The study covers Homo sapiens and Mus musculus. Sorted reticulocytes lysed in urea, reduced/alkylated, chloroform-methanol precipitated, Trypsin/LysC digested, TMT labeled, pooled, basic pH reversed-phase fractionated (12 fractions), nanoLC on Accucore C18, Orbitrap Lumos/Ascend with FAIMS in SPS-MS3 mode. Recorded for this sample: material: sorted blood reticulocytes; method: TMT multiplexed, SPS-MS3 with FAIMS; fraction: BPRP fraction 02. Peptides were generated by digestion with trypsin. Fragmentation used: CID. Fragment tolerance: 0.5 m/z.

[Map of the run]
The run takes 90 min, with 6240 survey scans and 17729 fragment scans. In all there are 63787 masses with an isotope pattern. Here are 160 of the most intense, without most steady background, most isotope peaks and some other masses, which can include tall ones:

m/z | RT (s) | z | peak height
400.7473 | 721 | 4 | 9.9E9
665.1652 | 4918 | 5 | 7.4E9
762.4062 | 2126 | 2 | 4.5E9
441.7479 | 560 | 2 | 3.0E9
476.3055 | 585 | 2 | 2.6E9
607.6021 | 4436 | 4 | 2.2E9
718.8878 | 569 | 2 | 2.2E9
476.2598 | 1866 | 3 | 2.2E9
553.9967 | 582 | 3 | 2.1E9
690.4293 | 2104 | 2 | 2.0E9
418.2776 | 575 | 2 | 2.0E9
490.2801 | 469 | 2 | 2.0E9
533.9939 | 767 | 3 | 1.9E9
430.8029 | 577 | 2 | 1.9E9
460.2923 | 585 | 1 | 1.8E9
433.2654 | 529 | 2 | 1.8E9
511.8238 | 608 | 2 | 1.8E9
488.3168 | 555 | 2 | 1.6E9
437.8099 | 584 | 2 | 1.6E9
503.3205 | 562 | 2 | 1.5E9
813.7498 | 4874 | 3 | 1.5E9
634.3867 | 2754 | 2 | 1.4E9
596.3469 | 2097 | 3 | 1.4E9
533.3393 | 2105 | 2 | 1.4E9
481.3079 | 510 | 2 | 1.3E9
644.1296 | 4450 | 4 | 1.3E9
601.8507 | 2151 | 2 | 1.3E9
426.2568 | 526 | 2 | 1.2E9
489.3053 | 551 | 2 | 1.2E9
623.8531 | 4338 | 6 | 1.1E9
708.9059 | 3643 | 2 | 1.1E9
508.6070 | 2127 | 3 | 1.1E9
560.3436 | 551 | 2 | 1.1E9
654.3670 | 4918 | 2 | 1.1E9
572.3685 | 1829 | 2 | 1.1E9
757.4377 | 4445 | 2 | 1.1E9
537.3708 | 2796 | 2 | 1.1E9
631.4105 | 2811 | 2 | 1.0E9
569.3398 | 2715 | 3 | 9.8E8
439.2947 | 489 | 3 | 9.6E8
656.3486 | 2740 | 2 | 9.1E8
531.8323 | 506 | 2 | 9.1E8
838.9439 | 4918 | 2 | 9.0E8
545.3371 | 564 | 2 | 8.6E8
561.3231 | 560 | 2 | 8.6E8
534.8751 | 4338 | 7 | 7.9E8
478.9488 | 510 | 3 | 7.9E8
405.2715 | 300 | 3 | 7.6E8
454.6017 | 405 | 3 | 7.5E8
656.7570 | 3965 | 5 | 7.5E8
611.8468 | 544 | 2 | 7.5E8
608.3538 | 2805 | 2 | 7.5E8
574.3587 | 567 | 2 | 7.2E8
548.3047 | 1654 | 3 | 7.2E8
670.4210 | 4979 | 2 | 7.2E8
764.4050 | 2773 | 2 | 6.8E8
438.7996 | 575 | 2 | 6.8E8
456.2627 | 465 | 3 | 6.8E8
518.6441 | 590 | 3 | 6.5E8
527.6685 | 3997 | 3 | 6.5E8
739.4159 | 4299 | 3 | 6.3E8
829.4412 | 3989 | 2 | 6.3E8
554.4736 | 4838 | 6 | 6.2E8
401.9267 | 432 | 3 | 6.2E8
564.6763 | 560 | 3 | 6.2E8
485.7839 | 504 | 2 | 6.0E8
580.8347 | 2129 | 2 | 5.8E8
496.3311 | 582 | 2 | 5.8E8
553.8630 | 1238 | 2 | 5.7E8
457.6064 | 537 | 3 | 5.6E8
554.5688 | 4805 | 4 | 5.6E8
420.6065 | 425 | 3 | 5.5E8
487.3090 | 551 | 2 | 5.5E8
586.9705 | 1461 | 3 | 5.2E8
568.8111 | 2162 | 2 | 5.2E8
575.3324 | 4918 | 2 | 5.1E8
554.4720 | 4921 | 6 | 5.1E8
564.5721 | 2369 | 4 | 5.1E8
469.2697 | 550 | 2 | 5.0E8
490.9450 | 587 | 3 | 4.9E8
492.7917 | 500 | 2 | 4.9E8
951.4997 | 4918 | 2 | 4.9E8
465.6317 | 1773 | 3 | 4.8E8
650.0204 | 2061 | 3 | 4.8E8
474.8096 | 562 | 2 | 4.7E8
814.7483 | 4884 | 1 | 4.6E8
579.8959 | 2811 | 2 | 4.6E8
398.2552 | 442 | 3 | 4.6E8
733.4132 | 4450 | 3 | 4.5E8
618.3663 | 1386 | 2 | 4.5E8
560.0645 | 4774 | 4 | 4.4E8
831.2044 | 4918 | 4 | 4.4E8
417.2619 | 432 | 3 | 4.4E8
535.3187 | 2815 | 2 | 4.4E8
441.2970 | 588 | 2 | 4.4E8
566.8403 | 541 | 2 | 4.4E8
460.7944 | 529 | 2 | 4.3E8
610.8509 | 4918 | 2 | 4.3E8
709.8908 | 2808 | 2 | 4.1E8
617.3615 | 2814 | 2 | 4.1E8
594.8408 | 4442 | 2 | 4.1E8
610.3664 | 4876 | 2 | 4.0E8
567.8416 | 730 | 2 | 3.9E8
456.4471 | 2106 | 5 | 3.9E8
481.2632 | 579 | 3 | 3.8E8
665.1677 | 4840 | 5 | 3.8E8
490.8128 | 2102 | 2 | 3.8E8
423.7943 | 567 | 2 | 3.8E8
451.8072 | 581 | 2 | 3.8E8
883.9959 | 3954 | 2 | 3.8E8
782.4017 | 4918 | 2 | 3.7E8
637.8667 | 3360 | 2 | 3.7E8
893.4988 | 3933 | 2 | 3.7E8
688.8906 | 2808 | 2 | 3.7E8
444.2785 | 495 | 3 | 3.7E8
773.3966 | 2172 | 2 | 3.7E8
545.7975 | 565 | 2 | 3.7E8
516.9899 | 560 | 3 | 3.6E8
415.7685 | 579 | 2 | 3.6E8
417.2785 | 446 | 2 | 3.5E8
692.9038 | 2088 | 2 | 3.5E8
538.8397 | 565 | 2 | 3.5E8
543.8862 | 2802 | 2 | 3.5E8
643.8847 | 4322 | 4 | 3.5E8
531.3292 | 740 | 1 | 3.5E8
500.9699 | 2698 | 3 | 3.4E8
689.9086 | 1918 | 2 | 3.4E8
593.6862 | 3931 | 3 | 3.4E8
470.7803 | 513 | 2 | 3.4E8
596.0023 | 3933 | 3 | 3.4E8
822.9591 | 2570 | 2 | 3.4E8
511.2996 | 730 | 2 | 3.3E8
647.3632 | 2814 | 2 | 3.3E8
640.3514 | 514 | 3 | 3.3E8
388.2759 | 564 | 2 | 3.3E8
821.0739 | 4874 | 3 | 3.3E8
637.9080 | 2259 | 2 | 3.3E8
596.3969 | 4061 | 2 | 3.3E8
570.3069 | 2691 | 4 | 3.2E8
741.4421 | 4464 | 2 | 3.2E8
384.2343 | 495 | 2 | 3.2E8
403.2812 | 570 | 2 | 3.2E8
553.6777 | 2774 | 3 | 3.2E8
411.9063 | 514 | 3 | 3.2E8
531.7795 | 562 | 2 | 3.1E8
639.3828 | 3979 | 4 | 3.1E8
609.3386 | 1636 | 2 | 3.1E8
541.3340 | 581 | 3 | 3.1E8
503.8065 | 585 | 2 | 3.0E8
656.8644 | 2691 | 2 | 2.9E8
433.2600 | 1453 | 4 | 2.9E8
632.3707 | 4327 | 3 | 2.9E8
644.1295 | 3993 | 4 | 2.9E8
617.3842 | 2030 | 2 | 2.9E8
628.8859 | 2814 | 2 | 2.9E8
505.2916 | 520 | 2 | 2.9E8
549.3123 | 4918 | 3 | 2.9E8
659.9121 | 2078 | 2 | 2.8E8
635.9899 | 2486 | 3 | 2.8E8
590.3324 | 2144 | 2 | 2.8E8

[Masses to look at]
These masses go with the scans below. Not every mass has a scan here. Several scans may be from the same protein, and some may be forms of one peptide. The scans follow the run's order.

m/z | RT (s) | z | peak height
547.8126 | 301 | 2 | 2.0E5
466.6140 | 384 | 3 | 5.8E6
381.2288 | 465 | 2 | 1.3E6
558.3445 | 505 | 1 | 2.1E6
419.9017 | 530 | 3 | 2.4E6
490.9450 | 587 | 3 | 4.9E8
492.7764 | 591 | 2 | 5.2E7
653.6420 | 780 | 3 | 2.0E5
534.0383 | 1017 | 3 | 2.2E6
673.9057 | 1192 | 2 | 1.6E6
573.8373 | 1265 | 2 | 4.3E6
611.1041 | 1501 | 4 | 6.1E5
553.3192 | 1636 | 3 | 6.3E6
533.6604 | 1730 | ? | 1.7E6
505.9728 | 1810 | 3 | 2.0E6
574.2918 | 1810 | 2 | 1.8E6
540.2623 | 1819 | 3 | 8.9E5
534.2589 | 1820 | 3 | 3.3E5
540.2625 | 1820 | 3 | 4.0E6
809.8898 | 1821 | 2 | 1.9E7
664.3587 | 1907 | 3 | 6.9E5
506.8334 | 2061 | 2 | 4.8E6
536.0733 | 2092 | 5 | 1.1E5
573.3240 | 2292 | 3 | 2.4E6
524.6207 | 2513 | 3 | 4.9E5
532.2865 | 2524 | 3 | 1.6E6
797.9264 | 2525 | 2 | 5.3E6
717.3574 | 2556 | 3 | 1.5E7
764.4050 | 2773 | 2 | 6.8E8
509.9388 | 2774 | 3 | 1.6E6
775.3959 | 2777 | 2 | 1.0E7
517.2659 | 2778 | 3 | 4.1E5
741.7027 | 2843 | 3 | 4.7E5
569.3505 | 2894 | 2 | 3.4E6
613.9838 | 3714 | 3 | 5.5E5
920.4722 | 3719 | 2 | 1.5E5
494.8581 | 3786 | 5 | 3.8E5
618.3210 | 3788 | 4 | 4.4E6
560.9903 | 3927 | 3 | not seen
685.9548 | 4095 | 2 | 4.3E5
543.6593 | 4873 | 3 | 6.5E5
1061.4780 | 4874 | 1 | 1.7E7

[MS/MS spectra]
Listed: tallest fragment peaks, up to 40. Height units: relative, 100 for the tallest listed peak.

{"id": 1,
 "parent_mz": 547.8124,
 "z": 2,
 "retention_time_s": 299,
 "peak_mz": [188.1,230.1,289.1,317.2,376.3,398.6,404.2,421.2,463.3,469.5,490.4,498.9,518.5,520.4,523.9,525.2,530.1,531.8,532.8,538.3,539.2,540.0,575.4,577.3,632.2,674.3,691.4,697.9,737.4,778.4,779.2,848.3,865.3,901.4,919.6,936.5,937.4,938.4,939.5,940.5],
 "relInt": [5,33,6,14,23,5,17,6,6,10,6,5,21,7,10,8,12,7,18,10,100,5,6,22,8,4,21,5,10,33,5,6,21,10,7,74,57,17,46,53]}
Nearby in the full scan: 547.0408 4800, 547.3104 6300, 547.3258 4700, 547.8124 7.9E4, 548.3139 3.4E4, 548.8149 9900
Call: (+229.16)-SSNGGSK(+229.16)
Confidence in the match: confident
Next best: n/a
Source protein: E3 ubiquitin-protein ligase UBR4 (Ubr4, A2AN08)
Fragment annotation: 317.2 (b1), 376.3 (y1 or a2), 404.2 (b2), 463.3 (y2), 520.4 (y3), 539.2 (p-H2O^2+), 575.4 (b4), 577.3 (y4), 632.2 (b5), 674.3 (y5-NH3), 691.4 (y5), 778.4 (y6)

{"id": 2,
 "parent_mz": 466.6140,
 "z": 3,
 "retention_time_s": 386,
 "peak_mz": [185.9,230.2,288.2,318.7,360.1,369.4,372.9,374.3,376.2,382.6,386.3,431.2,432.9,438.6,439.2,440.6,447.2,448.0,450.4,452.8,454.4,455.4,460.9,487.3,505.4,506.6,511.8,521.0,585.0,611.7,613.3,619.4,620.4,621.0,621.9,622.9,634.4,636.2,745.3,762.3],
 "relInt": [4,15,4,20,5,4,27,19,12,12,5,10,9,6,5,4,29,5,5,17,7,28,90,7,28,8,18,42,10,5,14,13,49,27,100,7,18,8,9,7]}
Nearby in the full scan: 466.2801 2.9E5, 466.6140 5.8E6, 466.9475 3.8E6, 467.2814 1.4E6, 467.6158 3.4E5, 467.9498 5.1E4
Call: (+229.16)-RIHQEEK(+229.16)
Confidence in the match: confident
Next best: n/a
Source protein: Septin-8 (Septin8, Q8CHH9) (or a close relative)
Fragment annotation: 318.7 (b3^2+), 372.9 (y4-H2O^2+), 376.2 (y1), 382.6 (b4^2+), 386.3 (b1), 447.2 (b5^2+), 450.4 (y5^2+), 460.9 (p-H2O^3+), 487.3 (y2-H2O), 505.4 (y2), 506.6 (y2 isotope), 511.8 (b6^2+), 619.4 (b3-NH3), 634.4 (y3), 636.2 (b3), 762.3 (y4)

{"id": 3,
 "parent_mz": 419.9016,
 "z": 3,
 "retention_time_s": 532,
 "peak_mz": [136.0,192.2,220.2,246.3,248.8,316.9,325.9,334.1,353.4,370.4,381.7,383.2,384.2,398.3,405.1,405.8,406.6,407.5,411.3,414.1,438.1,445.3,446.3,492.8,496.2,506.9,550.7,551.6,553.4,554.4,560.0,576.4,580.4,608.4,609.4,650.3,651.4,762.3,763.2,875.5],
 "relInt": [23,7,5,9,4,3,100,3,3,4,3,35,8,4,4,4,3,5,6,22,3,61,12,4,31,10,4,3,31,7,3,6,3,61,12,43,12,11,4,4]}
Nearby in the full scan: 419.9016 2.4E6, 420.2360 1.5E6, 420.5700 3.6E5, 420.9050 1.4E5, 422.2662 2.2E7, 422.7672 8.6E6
Call: (+229.16)-SQYPGLHAR
Confidence in the match: confident
Next best: n/a
Source protein: Alpha-mannosidase 2C1 (Man2c1, Q91W89)
Fragment annotation: 136.0 (immonium Y), 192.2 (y3^2+), 246.3 (y2), 248.8 (y4^2+), 325.9 (y6^2+), 353.4 (b4^2+), 381.7 (b5^2+), 383.2 (y3), 384.2 (y3 isotope), 407.5 (y7^2+), 414.1 (p-H2O^3+), 445.3 (b2), 446.3 (b2 isotope), 496.2 (y4), 506.9 (b7^2+), 553.4 (y5), 554.4 (y5 isotope), 580.4 (a3), 608.4 (b3), 609.4 (b3 isotope), 650.3 (y6), 651.4 (y6 isotope), 762.3 (b5), 763.2 (b5 isotope), 875.5 (b6)

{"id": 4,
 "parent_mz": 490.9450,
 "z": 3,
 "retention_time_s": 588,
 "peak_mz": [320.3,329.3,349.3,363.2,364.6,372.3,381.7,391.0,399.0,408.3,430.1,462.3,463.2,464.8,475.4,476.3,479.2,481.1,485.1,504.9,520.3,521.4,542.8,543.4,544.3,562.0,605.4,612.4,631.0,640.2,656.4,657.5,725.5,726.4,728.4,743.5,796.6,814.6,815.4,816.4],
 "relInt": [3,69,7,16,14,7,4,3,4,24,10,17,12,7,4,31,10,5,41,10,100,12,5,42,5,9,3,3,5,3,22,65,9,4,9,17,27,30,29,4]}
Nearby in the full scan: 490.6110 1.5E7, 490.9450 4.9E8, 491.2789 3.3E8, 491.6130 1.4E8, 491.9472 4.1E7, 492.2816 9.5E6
Call: (+229.16)-SILISAHGNSSR
Confidence in the match: confident
Next best: n/a
Source protein: Bisphosphoglycerate mutase (Bpgm, P15327)
Fragment annotation: 329.3 (y6^2+), 349.3 (y3), 364.6 (y7^2+), 408.3 (y8^2+ or b6^2+), 463.2 (y4), 464.8 (y9^2+), 476.3 (b7^2+), 485.1 (p-H2O^3+), 504.9 (b8^2+), 520.3 (y5), 543.4 (b3), 544.3 (b3 isotope), 562.0 (b9^2+), 605.4 (b10^2+), 656.4 (b4), 725.5 (b5-H2O), 726.4 (b5-H2O isotope), 728.4 (y7), 743.5 (b5), 814.6 (b6)

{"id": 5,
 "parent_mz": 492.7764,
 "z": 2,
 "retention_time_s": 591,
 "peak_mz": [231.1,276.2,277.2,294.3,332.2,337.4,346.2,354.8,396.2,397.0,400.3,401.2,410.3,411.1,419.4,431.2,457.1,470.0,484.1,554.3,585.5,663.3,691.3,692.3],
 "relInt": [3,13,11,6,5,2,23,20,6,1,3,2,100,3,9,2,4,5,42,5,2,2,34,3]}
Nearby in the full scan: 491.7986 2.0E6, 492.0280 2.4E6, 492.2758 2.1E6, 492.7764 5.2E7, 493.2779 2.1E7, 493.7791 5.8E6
Call: (+229.16)-AVGPHQF
Confidence in the match: confident
Next best: n/a
Source protein: Bisphosphoglycerate mutase (Bpgm, P15327)
Fragment annotation: 276.2 (y2-H2O), 294.3 (y2), 346.2 (b5^2+), 400.3 (b2), 410.3 (b6^2+), 431.2 (y3), 457.1 (b3), 484.1 (p-H2O^2+), 554.3 (b4), 691.3 (b5), 692.3 (b5 isotope)

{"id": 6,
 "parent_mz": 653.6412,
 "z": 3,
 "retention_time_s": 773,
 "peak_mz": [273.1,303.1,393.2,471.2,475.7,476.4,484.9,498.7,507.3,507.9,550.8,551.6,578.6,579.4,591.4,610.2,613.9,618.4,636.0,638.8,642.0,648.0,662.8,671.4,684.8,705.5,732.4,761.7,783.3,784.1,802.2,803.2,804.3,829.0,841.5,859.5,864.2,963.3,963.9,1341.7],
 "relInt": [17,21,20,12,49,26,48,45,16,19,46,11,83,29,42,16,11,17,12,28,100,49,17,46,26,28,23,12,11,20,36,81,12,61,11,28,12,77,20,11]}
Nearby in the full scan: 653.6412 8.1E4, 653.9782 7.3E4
Call: (+229.16)-YPTPNGHC(+57.02)ANWEAGR
Confidence in the match: confident
Next best: n/a
Source protein: Phosphatidylinositol-3,5-bisphosphate 3-phosphatase MTMR3 (Mtmr3, Q8K296)
Fragment annotation: 303.1 (y3), 393.2 (b1), 498.7 (b7^2+), 550.8 (y9^2+), 578.6 (b8^2+), 591.4 (b3), 618.4 (y5), 636.0 (y11^2+), 662.8 (b10-NH3^2+ or b10-H2O^2+), 671.4 (b10^2+), 684.8 (y12^2+), 732.4 (y6), 784.1 (y14^2+), 802.2 (b5), 803.2 (y7), 804.3 (y7 isotope), 829.0 (b12^2+), 841.5 (b6-H2O), 859.5 (b6), 864.2 (b13^2+), 963.3 (y8), 1341.7 (b10)

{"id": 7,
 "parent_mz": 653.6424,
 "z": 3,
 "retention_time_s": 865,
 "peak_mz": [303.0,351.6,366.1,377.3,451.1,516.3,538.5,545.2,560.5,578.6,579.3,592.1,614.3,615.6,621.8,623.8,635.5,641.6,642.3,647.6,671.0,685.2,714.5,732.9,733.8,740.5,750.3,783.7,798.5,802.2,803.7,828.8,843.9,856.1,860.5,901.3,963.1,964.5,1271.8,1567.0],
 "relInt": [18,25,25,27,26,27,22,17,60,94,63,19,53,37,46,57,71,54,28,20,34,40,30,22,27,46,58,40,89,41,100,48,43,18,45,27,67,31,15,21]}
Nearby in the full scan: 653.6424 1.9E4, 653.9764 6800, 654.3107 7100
The same precursor as scan 6, but 2 min later. The peaks in common include that scan's b5, b8^2+, b10^2+, b12^2+, y3, y8, y12^2+ and y14^2+.
Call: (+229.16)-YPTPNGHC(+57.02)ANWEAGR
Confidence in the match: confident
Next best: n/a
Source protein: Phosphatidylinositol-3,5-bisphosphate 3-phosphatase MTMR3 (Mtmr3, Q8K296)
Fragment annotation: 303.0 (y3), 578.6 (b8^2+), 579.3 (y10^2+), 614.3 (b9^2+), 647.6 (p-H2O^3+), 671.0 (b10^2+), 685.2 (y12^2+), 783.7 (y14^2+), 802.2 (b5), 828.8 (b12^2+), 856.1 (b13-NH3^2+), 963.1 (y8)

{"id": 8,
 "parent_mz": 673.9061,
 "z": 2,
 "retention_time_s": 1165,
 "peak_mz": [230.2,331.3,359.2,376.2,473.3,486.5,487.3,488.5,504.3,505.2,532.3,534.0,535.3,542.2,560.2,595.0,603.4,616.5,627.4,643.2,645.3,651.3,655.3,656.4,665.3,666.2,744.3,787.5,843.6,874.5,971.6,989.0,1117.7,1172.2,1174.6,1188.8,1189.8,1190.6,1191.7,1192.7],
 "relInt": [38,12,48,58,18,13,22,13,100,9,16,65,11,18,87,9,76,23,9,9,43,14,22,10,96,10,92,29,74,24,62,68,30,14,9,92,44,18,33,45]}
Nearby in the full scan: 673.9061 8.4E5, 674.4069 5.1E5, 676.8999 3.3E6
Call: (+229.16)-ENSIAVQK(+229.16)
Confidence in the match: confident
Next best: n/a
Source protein: Guanylate-binding protein 7 (Gbp7, Q91Z40) (or a close relative)
Fragment annotation: 331.3 (a1), 359.2 (b1), 376.2 (y1), 473.3 (b2), 487.3 (y2-NH3), 504.3 (y2), 505.2 (y2 isotope), 532.3 (a3), 542.2 (b3-H2O), 560.2 (b3), 603.4 (y3), 655.3 (b4-H2O), 656.4 (b4-H2O isotope), 665.3 (p-H2O^2+), 744.3 (b5), 787.5 (y5), 843.6 (b6), 874.5 (y6), 971.6 (b7)

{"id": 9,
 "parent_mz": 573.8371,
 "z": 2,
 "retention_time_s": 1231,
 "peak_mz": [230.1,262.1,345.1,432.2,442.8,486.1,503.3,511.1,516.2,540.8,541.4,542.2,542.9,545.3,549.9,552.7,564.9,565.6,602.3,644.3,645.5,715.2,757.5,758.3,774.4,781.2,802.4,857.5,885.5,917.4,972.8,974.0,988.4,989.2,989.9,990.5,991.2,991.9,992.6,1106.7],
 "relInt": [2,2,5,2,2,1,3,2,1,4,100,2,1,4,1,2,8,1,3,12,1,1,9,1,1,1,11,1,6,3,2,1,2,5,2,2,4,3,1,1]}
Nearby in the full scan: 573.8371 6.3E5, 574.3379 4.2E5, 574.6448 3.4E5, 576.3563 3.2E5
Call: (+229.16)-DSLVLQSR
Confidence in the match: confident
Next best: n/a
Source protein: Probable cytosolic iron-sulfur protein assembly protein CIAO1 (Ciao1, Q99KN2)
Fragment annotation: 262.1 (y2), 345.1 (b1), 432.2 (b2), 503.3 (y4), 545.3 (b3), 564.9 (p-H2O^2+), 602.3 (y5), 644.3 (b4), 645.5 (b4 isotope), 757.5 (b5), 758.3 (b5 isotope), 802.4 (y7), 885.5 (b6)

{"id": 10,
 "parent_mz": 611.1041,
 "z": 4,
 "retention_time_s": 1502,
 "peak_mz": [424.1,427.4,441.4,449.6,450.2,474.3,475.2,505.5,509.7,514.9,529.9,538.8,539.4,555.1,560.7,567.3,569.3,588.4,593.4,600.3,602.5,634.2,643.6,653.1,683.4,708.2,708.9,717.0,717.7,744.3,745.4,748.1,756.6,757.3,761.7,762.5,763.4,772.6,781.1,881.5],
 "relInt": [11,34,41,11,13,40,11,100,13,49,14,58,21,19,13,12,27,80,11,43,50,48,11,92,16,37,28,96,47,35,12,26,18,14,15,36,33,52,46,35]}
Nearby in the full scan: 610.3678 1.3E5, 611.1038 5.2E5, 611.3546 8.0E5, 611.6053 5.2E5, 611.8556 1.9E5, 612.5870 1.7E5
Call: (+229.16)-QIESGHQQEVETLK(+229.16)K(+229.16)
Confidence in the match: confident
Next best: n/a
Source protein: Phosphatidylinositol-3,5-bisphosphate 3-phosphatase MTMR3 (Mtmr3, Q8K296)
Fragment annotation: 441.4 (b6^2+), 505.5 (b7^2+), 569.3 (b8^2+), 600.3 (b3), 634.2 (b9^2+), 653.1 (y7^2+), 683.4 (b10^2+), 717.0 (y8^2+), 744.3 (b5), 745.4 (b5 isotope), 748.1 (b11^2+), 781.1 (y9^2+), 881.5 (b6)

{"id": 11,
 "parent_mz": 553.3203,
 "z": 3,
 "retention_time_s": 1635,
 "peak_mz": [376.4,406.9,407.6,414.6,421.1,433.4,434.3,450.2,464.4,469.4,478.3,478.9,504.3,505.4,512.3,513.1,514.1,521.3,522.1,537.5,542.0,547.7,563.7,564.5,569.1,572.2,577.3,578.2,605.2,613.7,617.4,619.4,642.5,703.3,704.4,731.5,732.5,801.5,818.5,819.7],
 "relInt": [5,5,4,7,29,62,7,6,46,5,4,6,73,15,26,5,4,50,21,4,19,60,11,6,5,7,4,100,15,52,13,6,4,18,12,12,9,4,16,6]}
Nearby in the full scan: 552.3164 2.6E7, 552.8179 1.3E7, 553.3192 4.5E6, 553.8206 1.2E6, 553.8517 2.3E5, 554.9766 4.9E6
Call: (+229.16)-IQTMHSNLAGK(+229.16)
Confidence in the match: confident
Next best: n/a
Source protein: Polyadenylate-binding protein (Pabpc4, Q6PHQ9)
Fragment annotation: 376.4 (y1), 421.1 (b5^2+), 433.4 (y2), 434.3 (y2 isotope), 464.4 (b6^2+), 478.3 (y7^2+), 504.3 (y3), 505.4 (y3 isotope), 512.3 (b7-H2O^2+), 521.3 (b7^2+), 547.7 (p-H2O^3+), 578.2 (b8^2+), 613.7 (b9^2+), 617.4 (y4), 703.3 (b4), 731.5 (y5), 818.5 (y6), 819.7 (y6 isotope)

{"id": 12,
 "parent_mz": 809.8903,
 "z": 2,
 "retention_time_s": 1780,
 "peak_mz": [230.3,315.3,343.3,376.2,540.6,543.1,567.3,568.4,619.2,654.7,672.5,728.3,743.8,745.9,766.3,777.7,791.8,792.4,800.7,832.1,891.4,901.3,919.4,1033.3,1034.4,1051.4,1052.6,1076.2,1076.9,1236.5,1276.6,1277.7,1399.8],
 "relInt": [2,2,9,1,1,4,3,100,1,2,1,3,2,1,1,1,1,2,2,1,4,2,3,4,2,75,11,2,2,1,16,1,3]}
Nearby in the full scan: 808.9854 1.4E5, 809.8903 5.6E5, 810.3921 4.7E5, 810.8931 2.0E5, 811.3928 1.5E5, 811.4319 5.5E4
Call: (+229.16)-LPQPPEGQC(+57.02)YSN
Confidence in the match: confident
Next best: n/a
Source protein: Ubiquitin-conjugating enzyme E2 variant 1 (UBE2V1, Q13404, Homo sapiens)
Fragment annotation: 343.3 (b1), 543.1 (y4), 568.4 (b3), 728.3 (y6), 891.4 (b6), 1033.3 (y9-H2O), 1051.4 (y9), 1276.6 (y11), 1277.7 (y11 isotope), 1399.8 (b10)

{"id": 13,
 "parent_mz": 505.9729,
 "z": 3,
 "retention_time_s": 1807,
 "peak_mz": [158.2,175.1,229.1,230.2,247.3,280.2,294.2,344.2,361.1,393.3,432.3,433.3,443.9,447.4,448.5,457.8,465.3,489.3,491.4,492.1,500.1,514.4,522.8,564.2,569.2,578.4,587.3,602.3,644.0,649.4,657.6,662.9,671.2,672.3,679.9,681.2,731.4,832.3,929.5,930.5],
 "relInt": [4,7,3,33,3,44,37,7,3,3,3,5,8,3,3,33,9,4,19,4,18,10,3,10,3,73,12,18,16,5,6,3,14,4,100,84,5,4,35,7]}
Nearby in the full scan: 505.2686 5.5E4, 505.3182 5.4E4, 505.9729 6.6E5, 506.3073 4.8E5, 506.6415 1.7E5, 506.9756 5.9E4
Call: (+229.16)-K(+229.16)PTEIQWR
Confidence in the match: confident
Next best: n/a
Source protein: Large ribosomal subunit protein uL24m (Mrpl24, Q9CQ06)
Fragment annotation: 175.1 (y1), 294.2 (b1^2+), 344.2 (y2-NH3), 361.1 (y2), 393.3 (b3^2+), 457.8 (b4^2+), 465.3 (y7^2+), 489.3 (y3), 500.1 (p-H2O^3+), 514.4 (b5^2+), 578.4 (b6^2+), 587.3 (b1), 602.3 (y4), 671.2 (b7^2+), 731.4 (y5), 832.3 (y6), 929.5 (y7), 930.5 (y7 isotope)

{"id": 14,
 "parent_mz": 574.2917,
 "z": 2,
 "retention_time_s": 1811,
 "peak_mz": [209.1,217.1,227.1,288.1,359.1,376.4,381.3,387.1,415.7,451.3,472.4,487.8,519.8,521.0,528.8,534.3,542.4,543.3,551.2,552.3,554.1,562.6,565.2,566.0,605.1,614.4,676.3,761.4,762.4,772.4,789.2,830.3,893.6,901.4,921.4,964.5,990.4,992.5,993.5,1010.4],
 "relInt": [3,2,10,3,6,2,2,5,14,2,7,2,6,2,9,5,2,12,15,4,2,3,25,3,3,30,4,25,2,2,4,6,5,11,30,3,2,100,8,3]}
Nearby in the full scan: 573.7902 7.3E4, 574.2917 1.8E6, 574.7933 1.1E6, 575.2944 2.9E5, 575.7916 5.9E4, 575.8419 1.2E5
Call: (+229.16)-EIAAFC(+57.02)AH
Confidence in the match: confident
Next best: n/a
Source protein: Tubulin-specific chaperone cofactor E-like protein (Tbcel, Q8C5W3)
Fragment annotation: 209.1 (y2-H2O), 227.1 (y2), 359.1 (b1), 387.1 (y3), 472.4 (b2), 534.3 (y4), 543.3 (b3), 565.2 (p-H2O^2+), 605.1 (y5), 614.4 (b4), 676.3 (y6), 761.4 (b5), 762.4 (b5 isotope), 921.4 (b6), 964.5 (a7), 992.5 (b7), 993.5 (b7 isotope)

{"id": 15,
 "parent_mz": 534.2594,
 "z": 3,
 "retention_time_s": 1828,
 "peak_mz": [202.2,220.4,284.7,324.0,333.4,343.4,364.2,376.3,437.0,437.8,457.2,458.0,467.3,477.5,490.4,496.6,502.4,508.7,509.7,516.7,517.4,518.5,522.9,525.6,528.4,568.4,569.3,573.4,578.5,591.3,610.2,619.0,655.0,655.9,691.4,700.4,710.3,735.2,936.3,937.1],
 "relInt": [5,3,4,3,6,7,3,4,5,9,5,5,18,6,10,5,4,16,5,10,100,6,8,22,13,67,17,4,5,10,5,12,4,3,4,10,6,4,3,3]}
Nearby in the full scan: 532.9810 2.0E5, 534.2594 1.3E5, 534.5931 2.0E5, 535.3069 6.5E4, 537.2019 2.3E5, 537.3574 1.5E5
Compared with scan 12, this peptide measures about 18.01 Da lighter. Shared peaks include scan 12's b1 and b3. Shifted by that mass: scan 12's y6 to 710.3.
Call: (+229.16)-LPQPPEGQC(+57.02)YS(-18.01)N
Confidence in the match: likely
Next best: (+229.16)-LPQPPE(-18.01)GQC(+57.02)YSN (unlikely)
The peaks do not settle the modification site.
Source protein: Ubiquitin-conjugating enzyme E2 variant 1 (UBE2V1, Q13404, Homo sapiens)
Fragment annotation for the first candidate: 202.2 (y2), 343.4 (b1), 517.4 (y9^2+), 528.4 (p-H2O^3+), 568.4 (b3), 569.3 (b3 isotope), 619.0 (b9^2+), 700.4 (b10^2+), 710.3 (y6), 735.2 (b11^2+), 936.3 (y8)

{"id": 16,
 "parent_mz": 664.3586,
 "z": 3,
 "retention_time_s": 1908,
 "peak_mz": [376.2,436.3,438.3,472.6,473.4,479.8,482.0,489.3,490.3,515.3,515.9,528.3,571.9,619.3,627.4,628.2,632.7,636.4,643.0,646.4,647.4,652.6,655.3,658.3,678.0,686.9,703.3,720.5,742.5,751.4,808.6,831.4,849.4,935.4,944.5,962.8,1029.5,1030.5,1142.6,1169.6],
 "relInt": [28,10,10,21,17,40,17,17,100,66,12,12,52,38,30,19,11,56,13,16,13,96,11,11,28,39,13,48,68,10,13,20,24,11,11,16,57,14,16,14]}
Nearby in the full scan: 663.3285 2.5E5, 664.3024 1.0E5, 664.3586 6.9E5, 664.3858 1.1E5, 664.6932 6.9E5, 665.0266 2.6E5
Call: (+229.16)-QGIVC(+57.02)NGALETENK(+229.16)
Confidence in the match: confident
Next best: n/a
Source protein: Phosphatidylinositol-3,5-bisphosphate 3-phosphatase MTMR3 (Mtmr3, Q8K296)
Fragment annotation: 376.2 (y1), 479.8 (b7^2+), 482.0 (y6^2+), 490.3 (y2), 515.3 (b8^2+), 528.3 (b3), 571.9 (b9^2+), 619.3 (y3), 627.4 (b4), 636.4 (b10^2+), 658.3 (p-H2O^3+), 678.0 (b11-H2O^2+), 686.9 (b11^2+), 703.3 (y4-NH3), 720.5 (y4), 742.5 (b12-H2O^2+), 751.4 (b12^2+), 808.6 (b13^2+ or y13-H2O^2+), 831.4 (y5-H2O), 849.4 (y5), 944.5 (y6-H2O), 1029.5 (b8), 1030.5 (b8 isotope), 1142.6 (b9)

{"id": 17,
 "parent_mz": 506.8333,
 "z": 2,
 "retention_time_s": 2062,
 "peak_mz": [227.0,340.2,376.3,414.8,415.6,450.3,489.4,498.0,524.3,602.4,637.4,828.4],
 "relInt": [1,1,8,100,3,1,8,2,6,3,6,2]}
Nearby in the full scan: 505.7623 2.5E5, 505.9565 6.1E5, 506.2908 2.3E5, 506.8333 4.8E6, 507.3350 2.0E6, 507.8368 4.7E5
Call: IAPEILK(+229.16)
Confidence in the match: confident
Next best: n/a
Source protein: Bisphosphoglycerate mutase (Bpgm, P15327) (or a close relative)
Fragment annotation: 376.3 (y1), 414.8 (y5^2+), 489.4 (y2), 498.0 (p-H2O^2+), 524.3 (b5), 602.4 (y3), 637.4 (b6)

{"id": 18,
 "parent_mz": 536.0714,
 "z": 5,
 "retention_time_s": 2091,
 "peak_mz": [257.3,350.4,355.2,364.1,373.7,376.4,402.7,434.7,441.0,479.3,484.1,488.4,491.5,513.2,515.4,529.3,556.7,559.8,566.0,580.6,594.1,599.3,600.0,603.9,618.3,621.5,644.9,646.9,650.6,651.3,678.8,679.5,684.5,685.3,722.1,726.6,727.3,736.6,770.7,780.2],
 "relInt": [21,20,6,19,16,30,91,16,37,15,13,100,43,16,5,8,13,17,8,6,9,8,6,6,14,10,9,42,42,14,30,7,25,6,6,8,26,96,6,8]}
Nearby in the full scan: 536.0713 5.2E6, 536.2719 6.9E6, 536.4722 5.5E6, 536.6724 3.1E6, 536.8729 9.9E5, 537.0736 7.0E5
Call: (+229.16)-LC(+57.02)SHPGC(+57.02)AEDDSHIELLHK(+229.16)
Confidence in the match: confident
Next best: n/a
Source protein: Ankyrin repeat and SOCS box protein 6 (Asb6, Q91ZU1)
Fragment annotation: 257.3 (y2^2+), 364.1 (b4^2+), 376.4 (y1), 441.0 (y9^3+ or b6^2+), 479.3 (y10^3+), 491.5 (y6^2+), 513.2 (y2), 556.7 (b8^2+), 559.8 (y7^2+), 621.5 (b9^2+), 646.9 (b15^3+), 650.6 (y15^3+), 678.8 (b10^2+), 684.5 (b16^3+), 722.1 (b17^3+), 727.3 (b4), 736.6 (b11^2+), 780.2 (b12^2+)

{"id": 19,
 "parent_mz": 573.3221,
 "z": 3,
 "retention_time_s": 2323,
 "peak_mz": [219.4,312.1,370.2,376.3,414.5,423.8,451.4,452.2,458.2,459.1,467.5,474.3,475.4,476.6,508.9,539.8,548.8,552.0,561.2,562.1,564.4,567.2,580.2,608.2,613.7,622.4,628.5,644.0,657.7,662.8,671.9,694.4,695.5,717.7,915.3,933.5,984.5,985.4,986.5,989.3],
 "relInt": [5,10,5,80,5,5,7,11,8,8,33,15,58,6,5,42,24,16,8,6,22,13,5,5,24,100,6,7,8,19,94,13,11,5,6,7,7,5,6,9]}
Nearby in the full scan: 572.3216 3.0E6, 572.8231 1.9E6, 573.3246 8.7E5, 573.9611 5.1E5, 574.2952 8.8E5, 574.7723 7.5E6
Call: (+229.16)-ISQGSSGSYFVK(+229.16)
Confidence in the match: confident
Next best: n/a
Source protein: Phosphatidylinositol 4-kinase type 2-beta (Pi4k2b, Q8CBQ5)
Fragment annotation: 312.1 (y3^2+), 376.3 (y1), 423.8 (b7^2+), 467.5 (b8^2+), 475.4 (y2), 508.9 (y7^2+), 539.8 (b9-H2O^2+), 548.8 (b9^2+), 622.4 (y3), 662.8 (b11-H2O^2+), 671.9 (b11^2+), 933.5 (b8)

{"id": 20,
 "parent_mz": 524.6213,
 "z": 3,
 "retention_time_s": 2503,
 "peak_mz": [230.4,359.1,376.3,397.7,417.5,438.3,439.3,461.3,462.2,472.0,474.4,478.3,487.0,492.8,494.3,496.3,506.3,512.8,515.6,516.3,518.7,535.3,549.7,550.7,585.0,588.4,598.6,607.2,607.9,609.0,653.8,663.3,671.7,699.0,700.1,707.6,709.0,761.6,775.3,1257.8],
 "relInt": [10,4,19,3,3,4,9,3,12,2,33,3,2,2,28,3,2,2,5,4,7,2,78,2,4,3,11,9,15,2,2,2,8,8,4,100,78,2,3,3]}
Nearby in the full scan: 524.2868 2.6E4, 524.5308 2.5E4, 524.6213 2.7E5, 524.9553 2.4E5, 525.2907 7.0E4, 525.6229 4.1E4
Call: no peptide assigned

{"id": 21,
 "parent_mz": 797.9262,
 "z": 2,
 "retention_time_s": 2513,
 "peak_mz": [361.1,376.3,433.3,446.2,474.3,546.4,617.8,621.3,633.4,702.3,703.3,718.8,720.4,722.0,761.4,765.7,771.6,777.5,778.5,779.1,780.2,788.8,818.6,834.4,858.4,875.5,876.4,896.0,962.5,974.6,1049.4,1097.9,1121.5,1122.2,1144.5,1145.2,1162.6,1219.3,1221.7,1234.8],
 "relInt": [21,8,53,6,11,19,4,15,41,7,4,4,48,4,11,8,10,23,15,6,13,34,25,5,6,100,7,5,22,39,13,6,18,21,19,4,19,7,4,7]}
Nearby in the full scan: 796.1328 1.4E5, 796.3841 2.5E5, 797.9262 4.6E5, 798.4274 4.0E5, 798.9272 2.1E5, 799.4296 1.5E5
Call: C(+57.02)AEIFVGGQSIGK(+229.16)
Confidence in the match: confident
Next best: n/a
Source protein: Phenylalanine--tRNA ligase beta subunit (Farsb, Q9WUA2)
Fragment annotation: 361.1 (b3), 376.3 (y1), 433.3 (y2), 446.2 (a4), 474.3 (b4), 546.4 (y3), 617.8 (y10^2+), 621.3 (b5), 633.4 (y4), 702.3 (b6-H2O), 720.4 (b6), 761.4 (y5), 777.5 (b7), 788.8 (p-H2O^2+), 818.6 (y6), 834.4 (b8), 858.4 (y7-NH3), 875.5 (y7), 876.4 (y7 isotope), 962.5 (b9), 974.6 (y8), 1049.4 (b10), 1121.5 (y9), 1144.5 (b11-H2O), 1162.6 (b11), 1234.8 (y10)

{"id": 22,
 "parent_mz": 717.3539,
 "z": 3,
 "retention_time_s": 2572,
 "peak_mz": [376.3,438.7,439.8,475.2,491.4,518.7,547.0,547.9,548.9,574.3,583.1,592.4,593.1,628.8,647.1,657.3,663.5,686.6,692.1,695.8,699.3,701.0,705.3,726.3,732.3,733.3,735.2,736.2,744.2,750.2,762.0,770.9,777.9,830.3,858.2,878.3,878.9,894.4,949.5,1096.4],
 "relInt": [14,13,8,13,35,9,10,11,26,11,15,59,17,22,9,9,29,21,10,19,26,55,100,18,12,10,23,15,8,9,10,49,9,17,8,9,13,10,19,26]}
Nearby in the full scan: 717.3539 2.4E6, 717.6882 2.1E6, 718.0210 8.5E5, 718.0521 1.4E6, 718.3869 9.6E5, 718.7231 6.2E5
Call: (+229.16)-LQDYEAFC(+57.02)GSSATDK(+229.16)
Confidence in the match: confident
Next best: n/a
Source protein: Adenylyltransferase and sulfurtransferase MOCS3 (Mocs3, A2BDX3)
Fragment annotation: 376.3 (y1), 491.4 (y2), 548.9 (b7^2+), 592.4 (y3), 628.8 (b8^2+), 657.3 (b9^2+), 663.5 (y4), 701.0 (b10^2+), 770.9 (b12-H2O^2+), 878.9 (b14-H2O^2+), 894.4 (y7), 949.5 (b6)

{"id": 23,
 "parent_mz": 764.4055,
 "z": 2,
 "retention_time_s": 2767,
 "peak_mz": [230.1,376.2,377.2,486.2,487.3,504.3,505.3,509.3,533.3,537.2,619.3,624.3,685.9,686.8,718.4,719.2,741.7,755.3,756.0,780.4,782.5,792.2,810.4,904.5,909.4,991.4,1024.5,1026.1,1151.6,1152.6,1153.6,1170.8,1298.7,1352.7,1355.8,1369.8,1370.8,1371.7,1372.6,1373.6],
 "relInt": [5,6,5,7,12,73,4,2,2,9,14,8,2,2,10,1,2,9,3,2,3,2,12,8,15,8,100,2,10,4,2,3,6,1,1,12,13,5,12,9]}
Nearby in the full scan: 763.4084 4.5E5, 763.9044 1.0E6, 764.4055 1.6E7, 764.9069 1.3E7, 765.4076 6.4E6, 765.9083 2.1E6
Call: (+229.16)-FC(+57.02)SWVDQK(+229.16)
Confidence in the match: confident
Next best: n/a
Source protein: Bisphosphoglycerate mutase (Bpgm, P15327)
Fragment annotation: 376.2 (y1), 377.2 (b1), 486.2 (y2-H2O), 487.3 (y2-NH3), 504.3 (y2), 505.3 (y2 isotope), 509.3 (a2), 537.2 (b2), 619.3 (y3), 624.3 (b3), 718.4 (y4), 755.3 (p-H2O^2+), 782.5 (a4), 792.2 (b4-H2O), 810.4 (b4), 904.5 (y5), 909.4 (b5), 991.4 (y6), 1024.5 (b6), 1151.6 (y7), 1152.6 (b7), 1153.6 (b7 isotope)

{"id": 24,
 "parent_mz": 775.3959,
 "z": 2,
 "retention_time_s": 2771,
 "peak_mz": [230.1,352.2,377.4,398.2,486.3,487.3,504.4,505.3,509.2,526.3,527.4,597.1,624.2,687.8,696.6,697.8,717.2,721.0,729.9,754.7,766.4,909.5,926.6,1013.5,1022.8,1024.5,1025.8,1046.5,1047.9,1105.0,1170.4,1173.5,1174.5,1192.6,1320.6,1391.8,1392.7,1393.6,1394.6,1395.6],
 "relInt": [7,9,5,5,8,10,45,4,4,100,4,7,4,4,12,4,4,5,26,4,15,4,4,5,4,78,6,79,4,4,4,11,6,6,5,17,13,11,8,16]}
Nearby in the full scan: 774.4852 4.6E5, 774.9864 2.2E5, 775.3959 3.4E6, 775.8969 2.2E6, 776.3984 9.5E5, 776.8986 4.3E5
Compared with scan 23, the neutral mass is about 21.98 Da heavier. The peaks in common include scan 23's b1 and y2. Moved by the same mass: scan 23's b6 to 1046.5, b7 to 1174.5, y5 to 926.6, y6 to 1013.5, y7 to 1173.5.
Call: (+229.16)-FC(+57.02)SWVDQK(+229.16) with a sodium ion in place of a proton (+21.982 Da) (unlocalised)
Confidence in the match: probable
Next best: n/a
Source protein: Bisphosphoglycerate mutase (Bpgm, P15327)
Fragment annotation: 377.4 (b1), 486.3 (y2-H2O), 487.3 (y2-NH3), 504.4 (y2), 505.3 (y2 isotope), 509.2 (a2), 766.4 (p-H2O^2+), 926.6 (y5), 1013.5 (y6), 1046.5 (b6), 1173.5 (y7), 1174.5 (b7)

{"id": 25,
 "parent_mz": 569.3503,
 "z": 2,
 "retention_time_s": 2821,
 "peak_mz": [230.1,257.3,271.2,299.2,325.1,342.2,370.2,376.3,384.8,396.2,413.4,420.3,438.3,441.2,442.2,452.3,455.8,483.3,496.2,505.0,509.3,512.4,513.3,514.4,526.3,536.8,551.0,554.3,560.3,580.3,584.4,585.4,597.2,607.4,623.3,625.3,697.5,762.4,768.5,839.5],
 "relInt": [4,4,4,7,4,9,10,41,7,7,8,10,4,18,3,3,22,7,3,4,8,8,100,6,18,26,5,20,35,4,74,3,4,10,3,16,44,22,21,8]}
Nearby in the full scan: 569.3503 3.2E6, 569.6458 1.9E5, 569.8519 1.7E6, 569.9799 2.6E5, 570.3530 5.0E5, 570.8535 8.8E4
Call: QIQAALHK(+229.16)
Confidence in the match: possible
Next best: QLQAALHK(+229.16) (possible)
Leucine and isoleucine cannot be told apart here.
Source protein: RIMS-binding protein 3 (Rimbp3, Q3V0F0)
Fragment annotation for the first candidate: 342.2 (a3), 370.2 (b3), 376.3 (y1), 384.8 (y5^2+), 441.2 (b4), 442.2 (b4 isotope), 512.4 (b5), 513.3 (y2), 514.4 (y2 isotope), 560.3 (p-H2O^2+), 607.4 (b6-H2O), 625.3 (b6), 697.5 (y4), 762.4 (b7), 768.5 (y5)

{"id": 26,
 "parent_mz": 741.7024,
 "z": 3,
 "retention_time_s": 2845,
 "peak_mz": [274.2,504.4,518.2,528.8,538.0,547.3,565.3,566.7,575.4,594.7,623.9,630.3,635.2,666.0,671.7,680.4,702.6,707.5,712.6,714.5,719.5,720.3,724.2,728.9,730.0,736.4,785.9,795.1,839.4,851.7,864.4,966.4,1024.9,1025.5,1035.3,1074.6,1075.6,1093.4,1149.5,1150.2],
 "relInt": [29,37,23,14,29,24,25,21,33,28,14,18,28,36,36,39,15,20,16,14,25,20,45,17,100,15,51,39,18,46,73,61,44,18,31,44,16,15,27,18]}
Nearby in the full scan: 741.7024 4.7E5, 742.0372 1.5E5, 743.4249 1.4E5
Call: (+229.16)-ALSENSGM(+15.99)NPIQTMTEVR
Confidence in the match: probable
Next best: n/a
Source protein: T-complex protein 1 subunit epsilon (Cct5, P80316)
Fragment annotation: 274.2 (y2), 504.4 (y4), 518.2 (b8^2+), 528.8 (y9-H2O^2+), 538.0 (y9^2+), 566.7 (b9-H2O^2+ or b9-NH3^2+), 575.4 (b9^2+), 594.7 (y10^2+), 623.9 (b10^2+), 630.3 (b4), 635.2 (y5), 680.4 (b11^2+), 736.4 (y6), 785.9 (b13-H2O^2+), 795.1 (b13^2+), 851.7 (b14-H2O^2+), 864.4 (y7), 966.4 (b16-H2O^2+), 1024.9 (b17^2+), 1035.3 (b8), 1074.6 (y9), 1075.6 (y9 isotope), 1149.5 (b9)

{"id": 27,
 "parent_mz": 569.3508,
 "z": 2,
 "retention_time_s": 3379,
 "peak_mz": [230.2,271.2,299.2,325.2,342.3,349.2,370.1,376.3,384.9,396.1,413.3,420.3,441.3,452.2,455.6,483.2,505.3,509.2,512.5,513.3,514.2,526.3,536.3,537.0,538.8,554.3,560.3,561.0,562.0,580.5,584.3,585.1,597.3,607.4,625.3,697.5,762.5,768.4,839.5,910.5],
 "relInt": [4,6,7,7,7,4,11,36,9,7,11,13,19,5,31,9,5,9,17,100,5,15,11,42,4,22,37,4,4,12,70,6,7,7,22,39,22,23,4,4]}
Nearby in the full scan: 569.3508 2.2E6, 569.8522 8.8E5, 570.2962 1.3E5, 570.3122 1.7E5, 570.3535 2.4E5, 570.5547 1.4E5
Call: QIQAALHK(+229.16)
Confidence in the match: possible
Next best: QLQAALHK(+229.16) (possible)
Leucine and isoleucine cannot be told apart here.
Source protein: RIMS-binding protein 3 (Rimbp3, Q3V0F0)
Fragment annotation for the first candidate: 342.3 (a3), 349.2 (y4^2+), 370.1 (b3), 376.3 (y1), 384.9 (y5^2+), 413.3 (a4), 441.3 (b4), 505.3 (y7^2+), 513.3 (y2), 514.2 (y2 isotope), 560.3 (p-H2O^2+), 597.3 (a6), 607.4 (b6-H2O), 625.3 (b6), 697.5 (y4), 762.5 (b7), 768.4 (y5)

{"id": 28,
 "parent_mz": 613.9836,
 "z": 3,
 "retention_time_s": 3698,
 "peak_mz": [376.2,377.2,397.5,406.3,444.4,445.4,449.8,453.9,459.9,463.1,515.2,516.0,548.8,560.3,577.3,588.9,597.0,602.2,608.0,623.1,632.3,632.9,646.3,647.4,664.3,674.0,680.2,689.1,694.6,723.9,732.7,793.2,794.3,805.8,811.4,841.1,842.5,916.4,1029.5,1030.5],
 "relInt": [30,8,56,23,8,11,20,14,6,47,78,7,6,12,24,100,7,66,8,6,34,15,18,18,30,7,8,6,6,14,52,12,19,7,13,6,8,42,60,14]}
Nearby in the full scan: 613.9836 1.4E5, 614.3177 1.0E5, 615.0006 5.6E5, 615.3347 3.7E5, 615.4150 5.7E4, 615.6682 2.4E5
Call: (+229.16)-EFC(+57.02)SYIFSNSK(+229.16)
Confidence in the match: confident
Next best: n/a
Source protein: Guanylate-binding protein 7 (Gbp7, Q91Z40)
Fragment annotation: 376.2 (y1), 377.2 (y1 isotope), 406.3 (y5^2+), 449.8 (b5-H2O^2+), 453.9 (y6-H2O^2+), 463.1 (y2 or y6^2+), 515.2 (b6^2+), 560.3 (y3-NH3), 577.3 (y3), 588.9 (b7^2+), 608.0 (p-H2O^3+), 632.3 (b8^2+), 646.3 (y4-H2O), 664.3 (y4), 680.2 (b9-H2O^2+), 723.9 (b10-H2O^2+), 732.7 (b10^2+), 811.4 (y5), 916.4 (b5), 1029.5 (b6), 1030.5 (b6 isotope)

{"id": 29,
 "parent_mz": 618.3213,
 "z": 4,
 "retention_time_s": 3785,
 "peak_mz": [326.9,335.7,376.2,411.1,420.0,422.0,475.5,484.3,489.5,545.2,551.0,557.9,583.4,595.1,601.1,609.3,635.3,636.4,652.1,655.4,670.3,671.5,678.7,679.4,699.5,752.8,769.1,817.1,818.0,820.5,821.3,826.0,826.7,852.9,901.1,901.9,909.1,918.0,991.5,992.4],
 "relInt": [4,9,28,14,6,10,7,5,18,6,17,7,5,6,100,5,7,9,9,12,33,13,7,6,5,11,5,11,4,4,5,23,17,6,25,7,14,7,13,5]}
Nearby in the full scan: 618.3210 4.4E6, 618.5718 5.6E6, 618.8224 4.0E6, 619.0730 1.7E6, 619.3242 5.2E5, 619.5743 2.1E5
Call: (+229.16)-SHSEPAEFSAQLDPSFIK(+229.16) plus a sodium ion in place of a proton (+21.982 Da), site not determined
Confidence in the match: probable
Next best: n/a
Source protein: 3-mercaptopyruvate sulfurtransferase (Mpst, Q99J99)
Fragment annotation: 335.7 (b4^2+), 376.2 (y1), 484.3 (b7^2+), 489.5 (y2), 557.9 (b8^2+), 601.1 (b9^2+), 635.3 (y9^2+), 636.4 (y3), 670.3 (b4), 752.8 (y11^2+), 817.1 (y12^2+ or b13-H2O^2+), 826.0 (b13^2+), 901.1 (y14^2+), 909.1 (b15-H2O^2+), 918.0 (b15^2+), 991.5 (b16^2+)

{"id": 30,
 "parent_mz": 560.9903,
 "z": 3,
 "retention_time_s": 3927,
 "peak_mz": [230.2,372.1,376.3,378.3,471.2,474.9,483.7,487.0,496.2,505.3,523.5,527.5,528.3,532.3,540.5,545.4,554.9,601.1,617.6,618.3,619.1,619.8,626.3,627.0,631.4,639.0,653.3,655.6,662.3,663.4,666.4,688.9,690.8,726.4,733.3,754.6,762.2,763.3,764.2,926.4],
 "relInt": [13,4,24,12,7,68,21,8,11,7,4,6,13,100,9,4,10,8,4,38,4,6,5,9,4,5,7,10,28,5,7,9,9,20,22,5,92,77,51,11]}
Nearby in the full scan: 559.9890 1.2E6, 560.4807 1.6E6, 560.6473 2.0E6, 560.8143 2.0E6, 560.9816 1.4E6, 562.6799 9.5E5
Call: (+229.16)-AAVQVLDDIEK(+229.16) with a sodium ion in place of a proton (+21.982 Da); the site is not settled
Confidence in the match: probable
Next best: n/a
Source protein: Methylmalonyl-CoA mutase, mitochondrial (Mmut, P16332)
Fragment annotation: 372.1 (b2), 376.3 (y1), 378.3 (y4^2+), 471.2 (b3), 505.3 (y2), 532.3 (b8^2+), 554.9 (p-H2O^3+), 601.1 (y3-NH3), 618.3 (y3), 619.1 (y3 isotope), 653.3 (b10^2+), 655.6 (y9^2+), 690.8 (y10^2+), 926.4 (b7)

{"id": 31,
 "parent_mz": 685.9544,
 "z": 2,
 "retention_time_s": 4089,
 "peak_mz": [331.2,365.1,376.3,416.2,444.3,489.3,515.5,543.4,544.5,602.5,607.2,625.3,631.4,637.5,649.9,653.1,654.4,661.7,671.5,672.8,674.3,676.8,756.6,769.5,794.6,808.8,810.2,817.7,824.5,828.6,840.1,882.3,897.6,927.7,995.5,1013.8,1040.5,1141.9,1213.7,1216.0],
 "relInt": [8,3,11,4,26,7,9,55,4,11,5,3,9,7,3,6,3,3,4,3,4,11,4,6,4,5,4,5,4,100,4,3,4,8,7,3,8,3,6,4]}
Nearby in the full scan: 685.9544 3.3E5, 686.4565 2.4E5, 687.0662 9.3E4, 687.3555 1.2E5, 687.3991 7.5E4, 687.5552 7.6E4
Call: (+229.16)-TLVPELIK(+229.16)
Confidence in the match: confident
Next best: n/a
Source protein: Methylmalonyl-CoA mutase, mitochondrial (Mmut, P16332)
Fragment annotation: 331.2 (b1), 376.3 (y1), 416.2 (a2), 444.3 (b2), 489.3 (y2), 515.5 (a3), 543.4 (b3), 544.5 (b3 isotope), 602.5 (y3), 676.8 (p-H2O^2+), 769.5 (b5), 828.6 (y5), 927.7 (y6), 995.5 (b7)

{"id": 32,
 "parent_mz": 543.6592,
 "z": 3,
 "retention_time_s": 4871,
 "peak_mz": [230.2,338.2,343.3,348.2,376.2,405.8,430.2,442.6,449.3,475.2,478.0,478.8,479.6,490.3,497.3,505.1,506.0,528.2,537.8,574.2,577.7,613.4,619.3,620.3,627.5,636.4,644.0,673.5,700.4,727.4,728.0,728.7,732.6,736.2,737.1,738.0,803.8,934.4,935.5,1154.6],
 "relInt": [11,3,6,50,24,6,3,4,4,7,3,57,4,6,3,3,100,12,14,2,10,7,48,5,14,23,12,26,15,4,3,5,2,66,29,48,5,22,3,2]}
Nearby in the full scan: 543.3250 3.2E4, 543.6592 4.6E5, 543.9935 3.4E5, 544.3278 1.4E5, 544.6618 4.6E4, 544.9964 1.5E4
Call: (+229.16)-LFEISDVVVK(+229.16) + a sodium ion in place of a proton (+21.982 Da) (site open)
Confidence in the match: probable
Next best: n/a
Source protein: Phenylalanine--tRNA ligase beta subunit (Farsb, Q9WUA2)
Fragment annotation: 343.3 (b1), 376.2 (y1), 405.8 (y5^2+), 449.3 (y6^2+), 475.2 (y2), 478.8 (b6^2+), 490.3 (b2), 506.0 (y7^2+), 528.2 (b7^2+), 537.8 (p-H2O^3+), 577.7 (b8^2+), 619.3 (b3), 620.3 (b3 isotope), 627.5 (b9^2+), 644.0 (y9^2+), 673.5 (y4), 1154.6 (b8)

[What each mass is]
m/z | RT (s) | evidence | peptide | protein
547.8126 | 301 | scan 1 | (+229.16)-SSNGGSK(+229.16) | Ubr4
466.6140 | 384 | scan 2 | (+229.16)-RIHQEEK(+229.16) | Septin8 (or a close relative)
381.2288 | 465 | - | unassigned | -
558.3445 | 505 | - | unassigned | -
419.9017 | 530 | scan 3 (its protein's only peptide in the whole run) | (+229.16)-SQYPGLHAR | Man2c1 (rests on one peptide)
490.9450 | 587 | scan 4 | (+229.16)-SILISAHGNSSR | Bpgm
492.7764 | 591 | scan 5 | (+229.16)-AVGPHQF | Bpgm
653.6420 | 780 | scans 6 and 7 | (+229.16)-YPTPNGHC(+57.02)ANWEAGR | Mtmr3
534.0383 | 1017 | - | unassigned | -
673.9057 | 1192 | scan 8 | (+229.16)-ENSIAVQK(+229.16) | Gbp7 (or a close relative)
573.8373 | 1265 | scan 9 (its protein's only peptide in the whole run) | (+229.16)-DSLVLQSR | Ciao1 (rests on one peptide)
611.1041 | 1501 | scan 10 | (+229.16)-QIESGHQQEVETLK(+229.16)K(+229.16) | Mtmr3
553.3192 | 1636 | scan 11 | (+229.16)-IQTMHSNLAGK(+229.16) | Pabpc4
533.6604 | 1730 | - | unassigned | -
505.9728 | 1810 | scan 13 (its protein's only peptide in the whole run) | (+229.16)-K(+229.16)PTEIQWR | Mrpl24 (rests on one peptide)
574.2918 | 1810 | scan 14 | (+229.16)-EIAAFC(+57.02)AH | Tbcel
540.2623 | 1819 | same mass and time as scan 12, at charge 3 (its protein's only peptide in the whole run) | (+229.16)-LPQPPEGQC(+57.02)YSN | UBE2V1 (rests on one peptide)
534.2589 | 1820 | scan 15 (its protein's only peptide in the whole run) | (+229.16)-LPQPPEGQC(+57.02)YS(-18.01)N (site uncertain) | UBE2V1 (rests on one peptide)
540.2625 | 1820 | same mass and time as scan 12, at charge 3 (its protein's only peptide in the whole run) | (+229.16)-LPQPPEGQC(+57.02)YSN | UBE2V1 (rests on one peptide)
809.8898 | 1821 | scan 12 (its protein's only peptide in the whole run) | (+229.16)-LPQPPEGQC(+57.02)YSN | UBE2V1 (rests on one peptide)
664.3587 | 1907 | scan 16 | (+229.16)-QGIVC(+57.02)NGALETENK(+229.16) | Mtmr3
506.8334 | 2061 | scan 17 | IAPEILK(+229.16) | Bpgm (or a close relative)
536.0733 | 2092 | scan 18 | (+229.16)-LC(+57.02)SHPGC(+57.02)AEDDSHIELLHK(+229.16) | Asb6
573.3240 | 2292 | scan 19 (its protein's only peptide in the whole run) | (+229.16)-ISQGSSGSYFVK(+229.16) | Pi4k2b (rests on one peptide)
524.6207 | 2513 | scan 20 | unassigned | -
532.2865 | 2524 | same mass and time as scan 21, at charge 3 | C(+57.02)AEIFVGGQSIGK(+229.16) | Farsb
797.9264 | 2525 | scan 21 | C(+57.02)AEIFVGGQSIGK(+229.16) | Farsb
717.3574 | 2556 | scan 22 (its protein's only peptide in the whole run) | (+229.16)-LQDYEAFC(+57.02)GSSATDK(+229.16) | Mocs3 (rests on one peptide)
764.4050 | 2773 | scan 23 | (+229.16)-FC(+57.02)SWVDQK(+229.16) | Bpgm
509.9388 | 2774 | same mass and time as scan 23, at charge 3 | (+229.16)-FC(+57.02)SWVDQK(+229.16) | Bpgm
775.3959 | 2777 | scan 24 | (+229.16)-FC(+57.02)SWVDQK(+229.16) with a sodium ion in place of a proton (+21.982 Da) (unlocalised) | Bpgm
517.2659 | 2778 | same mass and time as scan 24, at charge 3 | (+229.16)-FC(+57.02)SWVDQK(+229.16) + a sodium ion in place of a proton (+21.982 Da) (site open) | Bpgm
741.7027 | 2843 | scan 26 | (+229.16)-ALSENSGM(+15.99)NPIQTMTEVR | Cct5
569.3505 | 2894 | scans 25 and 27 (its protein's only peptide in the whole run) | QIQAALHK(+229.16) (I or L uncertain) | Rimbp3 (rests on one peptide)
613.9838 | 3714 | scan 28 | (+229.16)-EFC(+57.02)SYIFSNSK(+229.16) | Gbp7
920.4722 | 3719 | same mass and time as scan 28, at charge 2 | (+229.16)-EFC(+57.02)SYIFSNSK(+229.16) | Gbp7
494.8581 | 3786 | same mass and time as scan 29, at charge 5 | (+229.16)-SHSEPAEFSAQLDPSFIK(+229.16) with a sodium ion in place of a proton (+21.982 Da) (unlocalised) | Mpst
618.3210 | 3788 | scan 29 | (+229.16)-SHSEPAEFSAQLDPSFIK(+229.16) with a sodium ion in place of a proton (+21.982 Da) (unlocalised) | Mpst
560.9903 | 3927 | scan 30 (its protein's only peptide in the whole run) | (+229.16)-AAVQVLDDIEK(+229.16) with a sodium ion in place of a proton (+21.982 Da) (unlocalised) | Mmut (rests on one peptide)
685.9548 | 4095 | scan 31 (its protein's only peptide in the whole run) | (+229.16)-TLVPELIK(+229.16) | Mmut (rests on one peptide)
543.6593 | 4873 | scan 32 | (+229.16)-LFEISDVVVK(+229.16) + a sodium ion in place of a proton (+21.982 Da) (site open) | Farsb
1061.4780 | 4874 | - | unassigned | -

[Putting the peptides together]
- Scans 4, 5, 17, 23 and 24: 4 peptides of Bisphosphoglycerate mutase (Bpgm, P15327). These scans cover residues 22-29, 173-179, 182-193 and 228-234 of its 259 residues. 1 of the peptides could also come from a close relative.
- Scans 6, 7, 10 and 16: 3 peptides of Phosphatidylinositol-3,5-bisphosphate 3-phosphatase MTMR3 (Mtmr3, Q8K296). These scans cover residues 922-935, 949-963 and 1031-1045 of its 1196 residues.
- Scans 8 and 28: 2 peptides of Guanylate-binding protein 7 (Gbp7, Q91Z40). These scans cover residues 267-277 and 322-329 of its 638 residues. 1 of the peptides could also come from a close relative.
- Scans 21 and 32: 2 peptides of Phenylalanine--tRNA ligase beta subunit (Farsb, Q9WUA2). These scans cover residues 474-483 and 548-560 of its 589 residues.
- Scans 30 and 31: 2 peptides of Methylmalonyl-CoA mutase, mitochondrial (Mmut, P16332). These scans cover residues 678-685 and 729-739 of its 748 residues.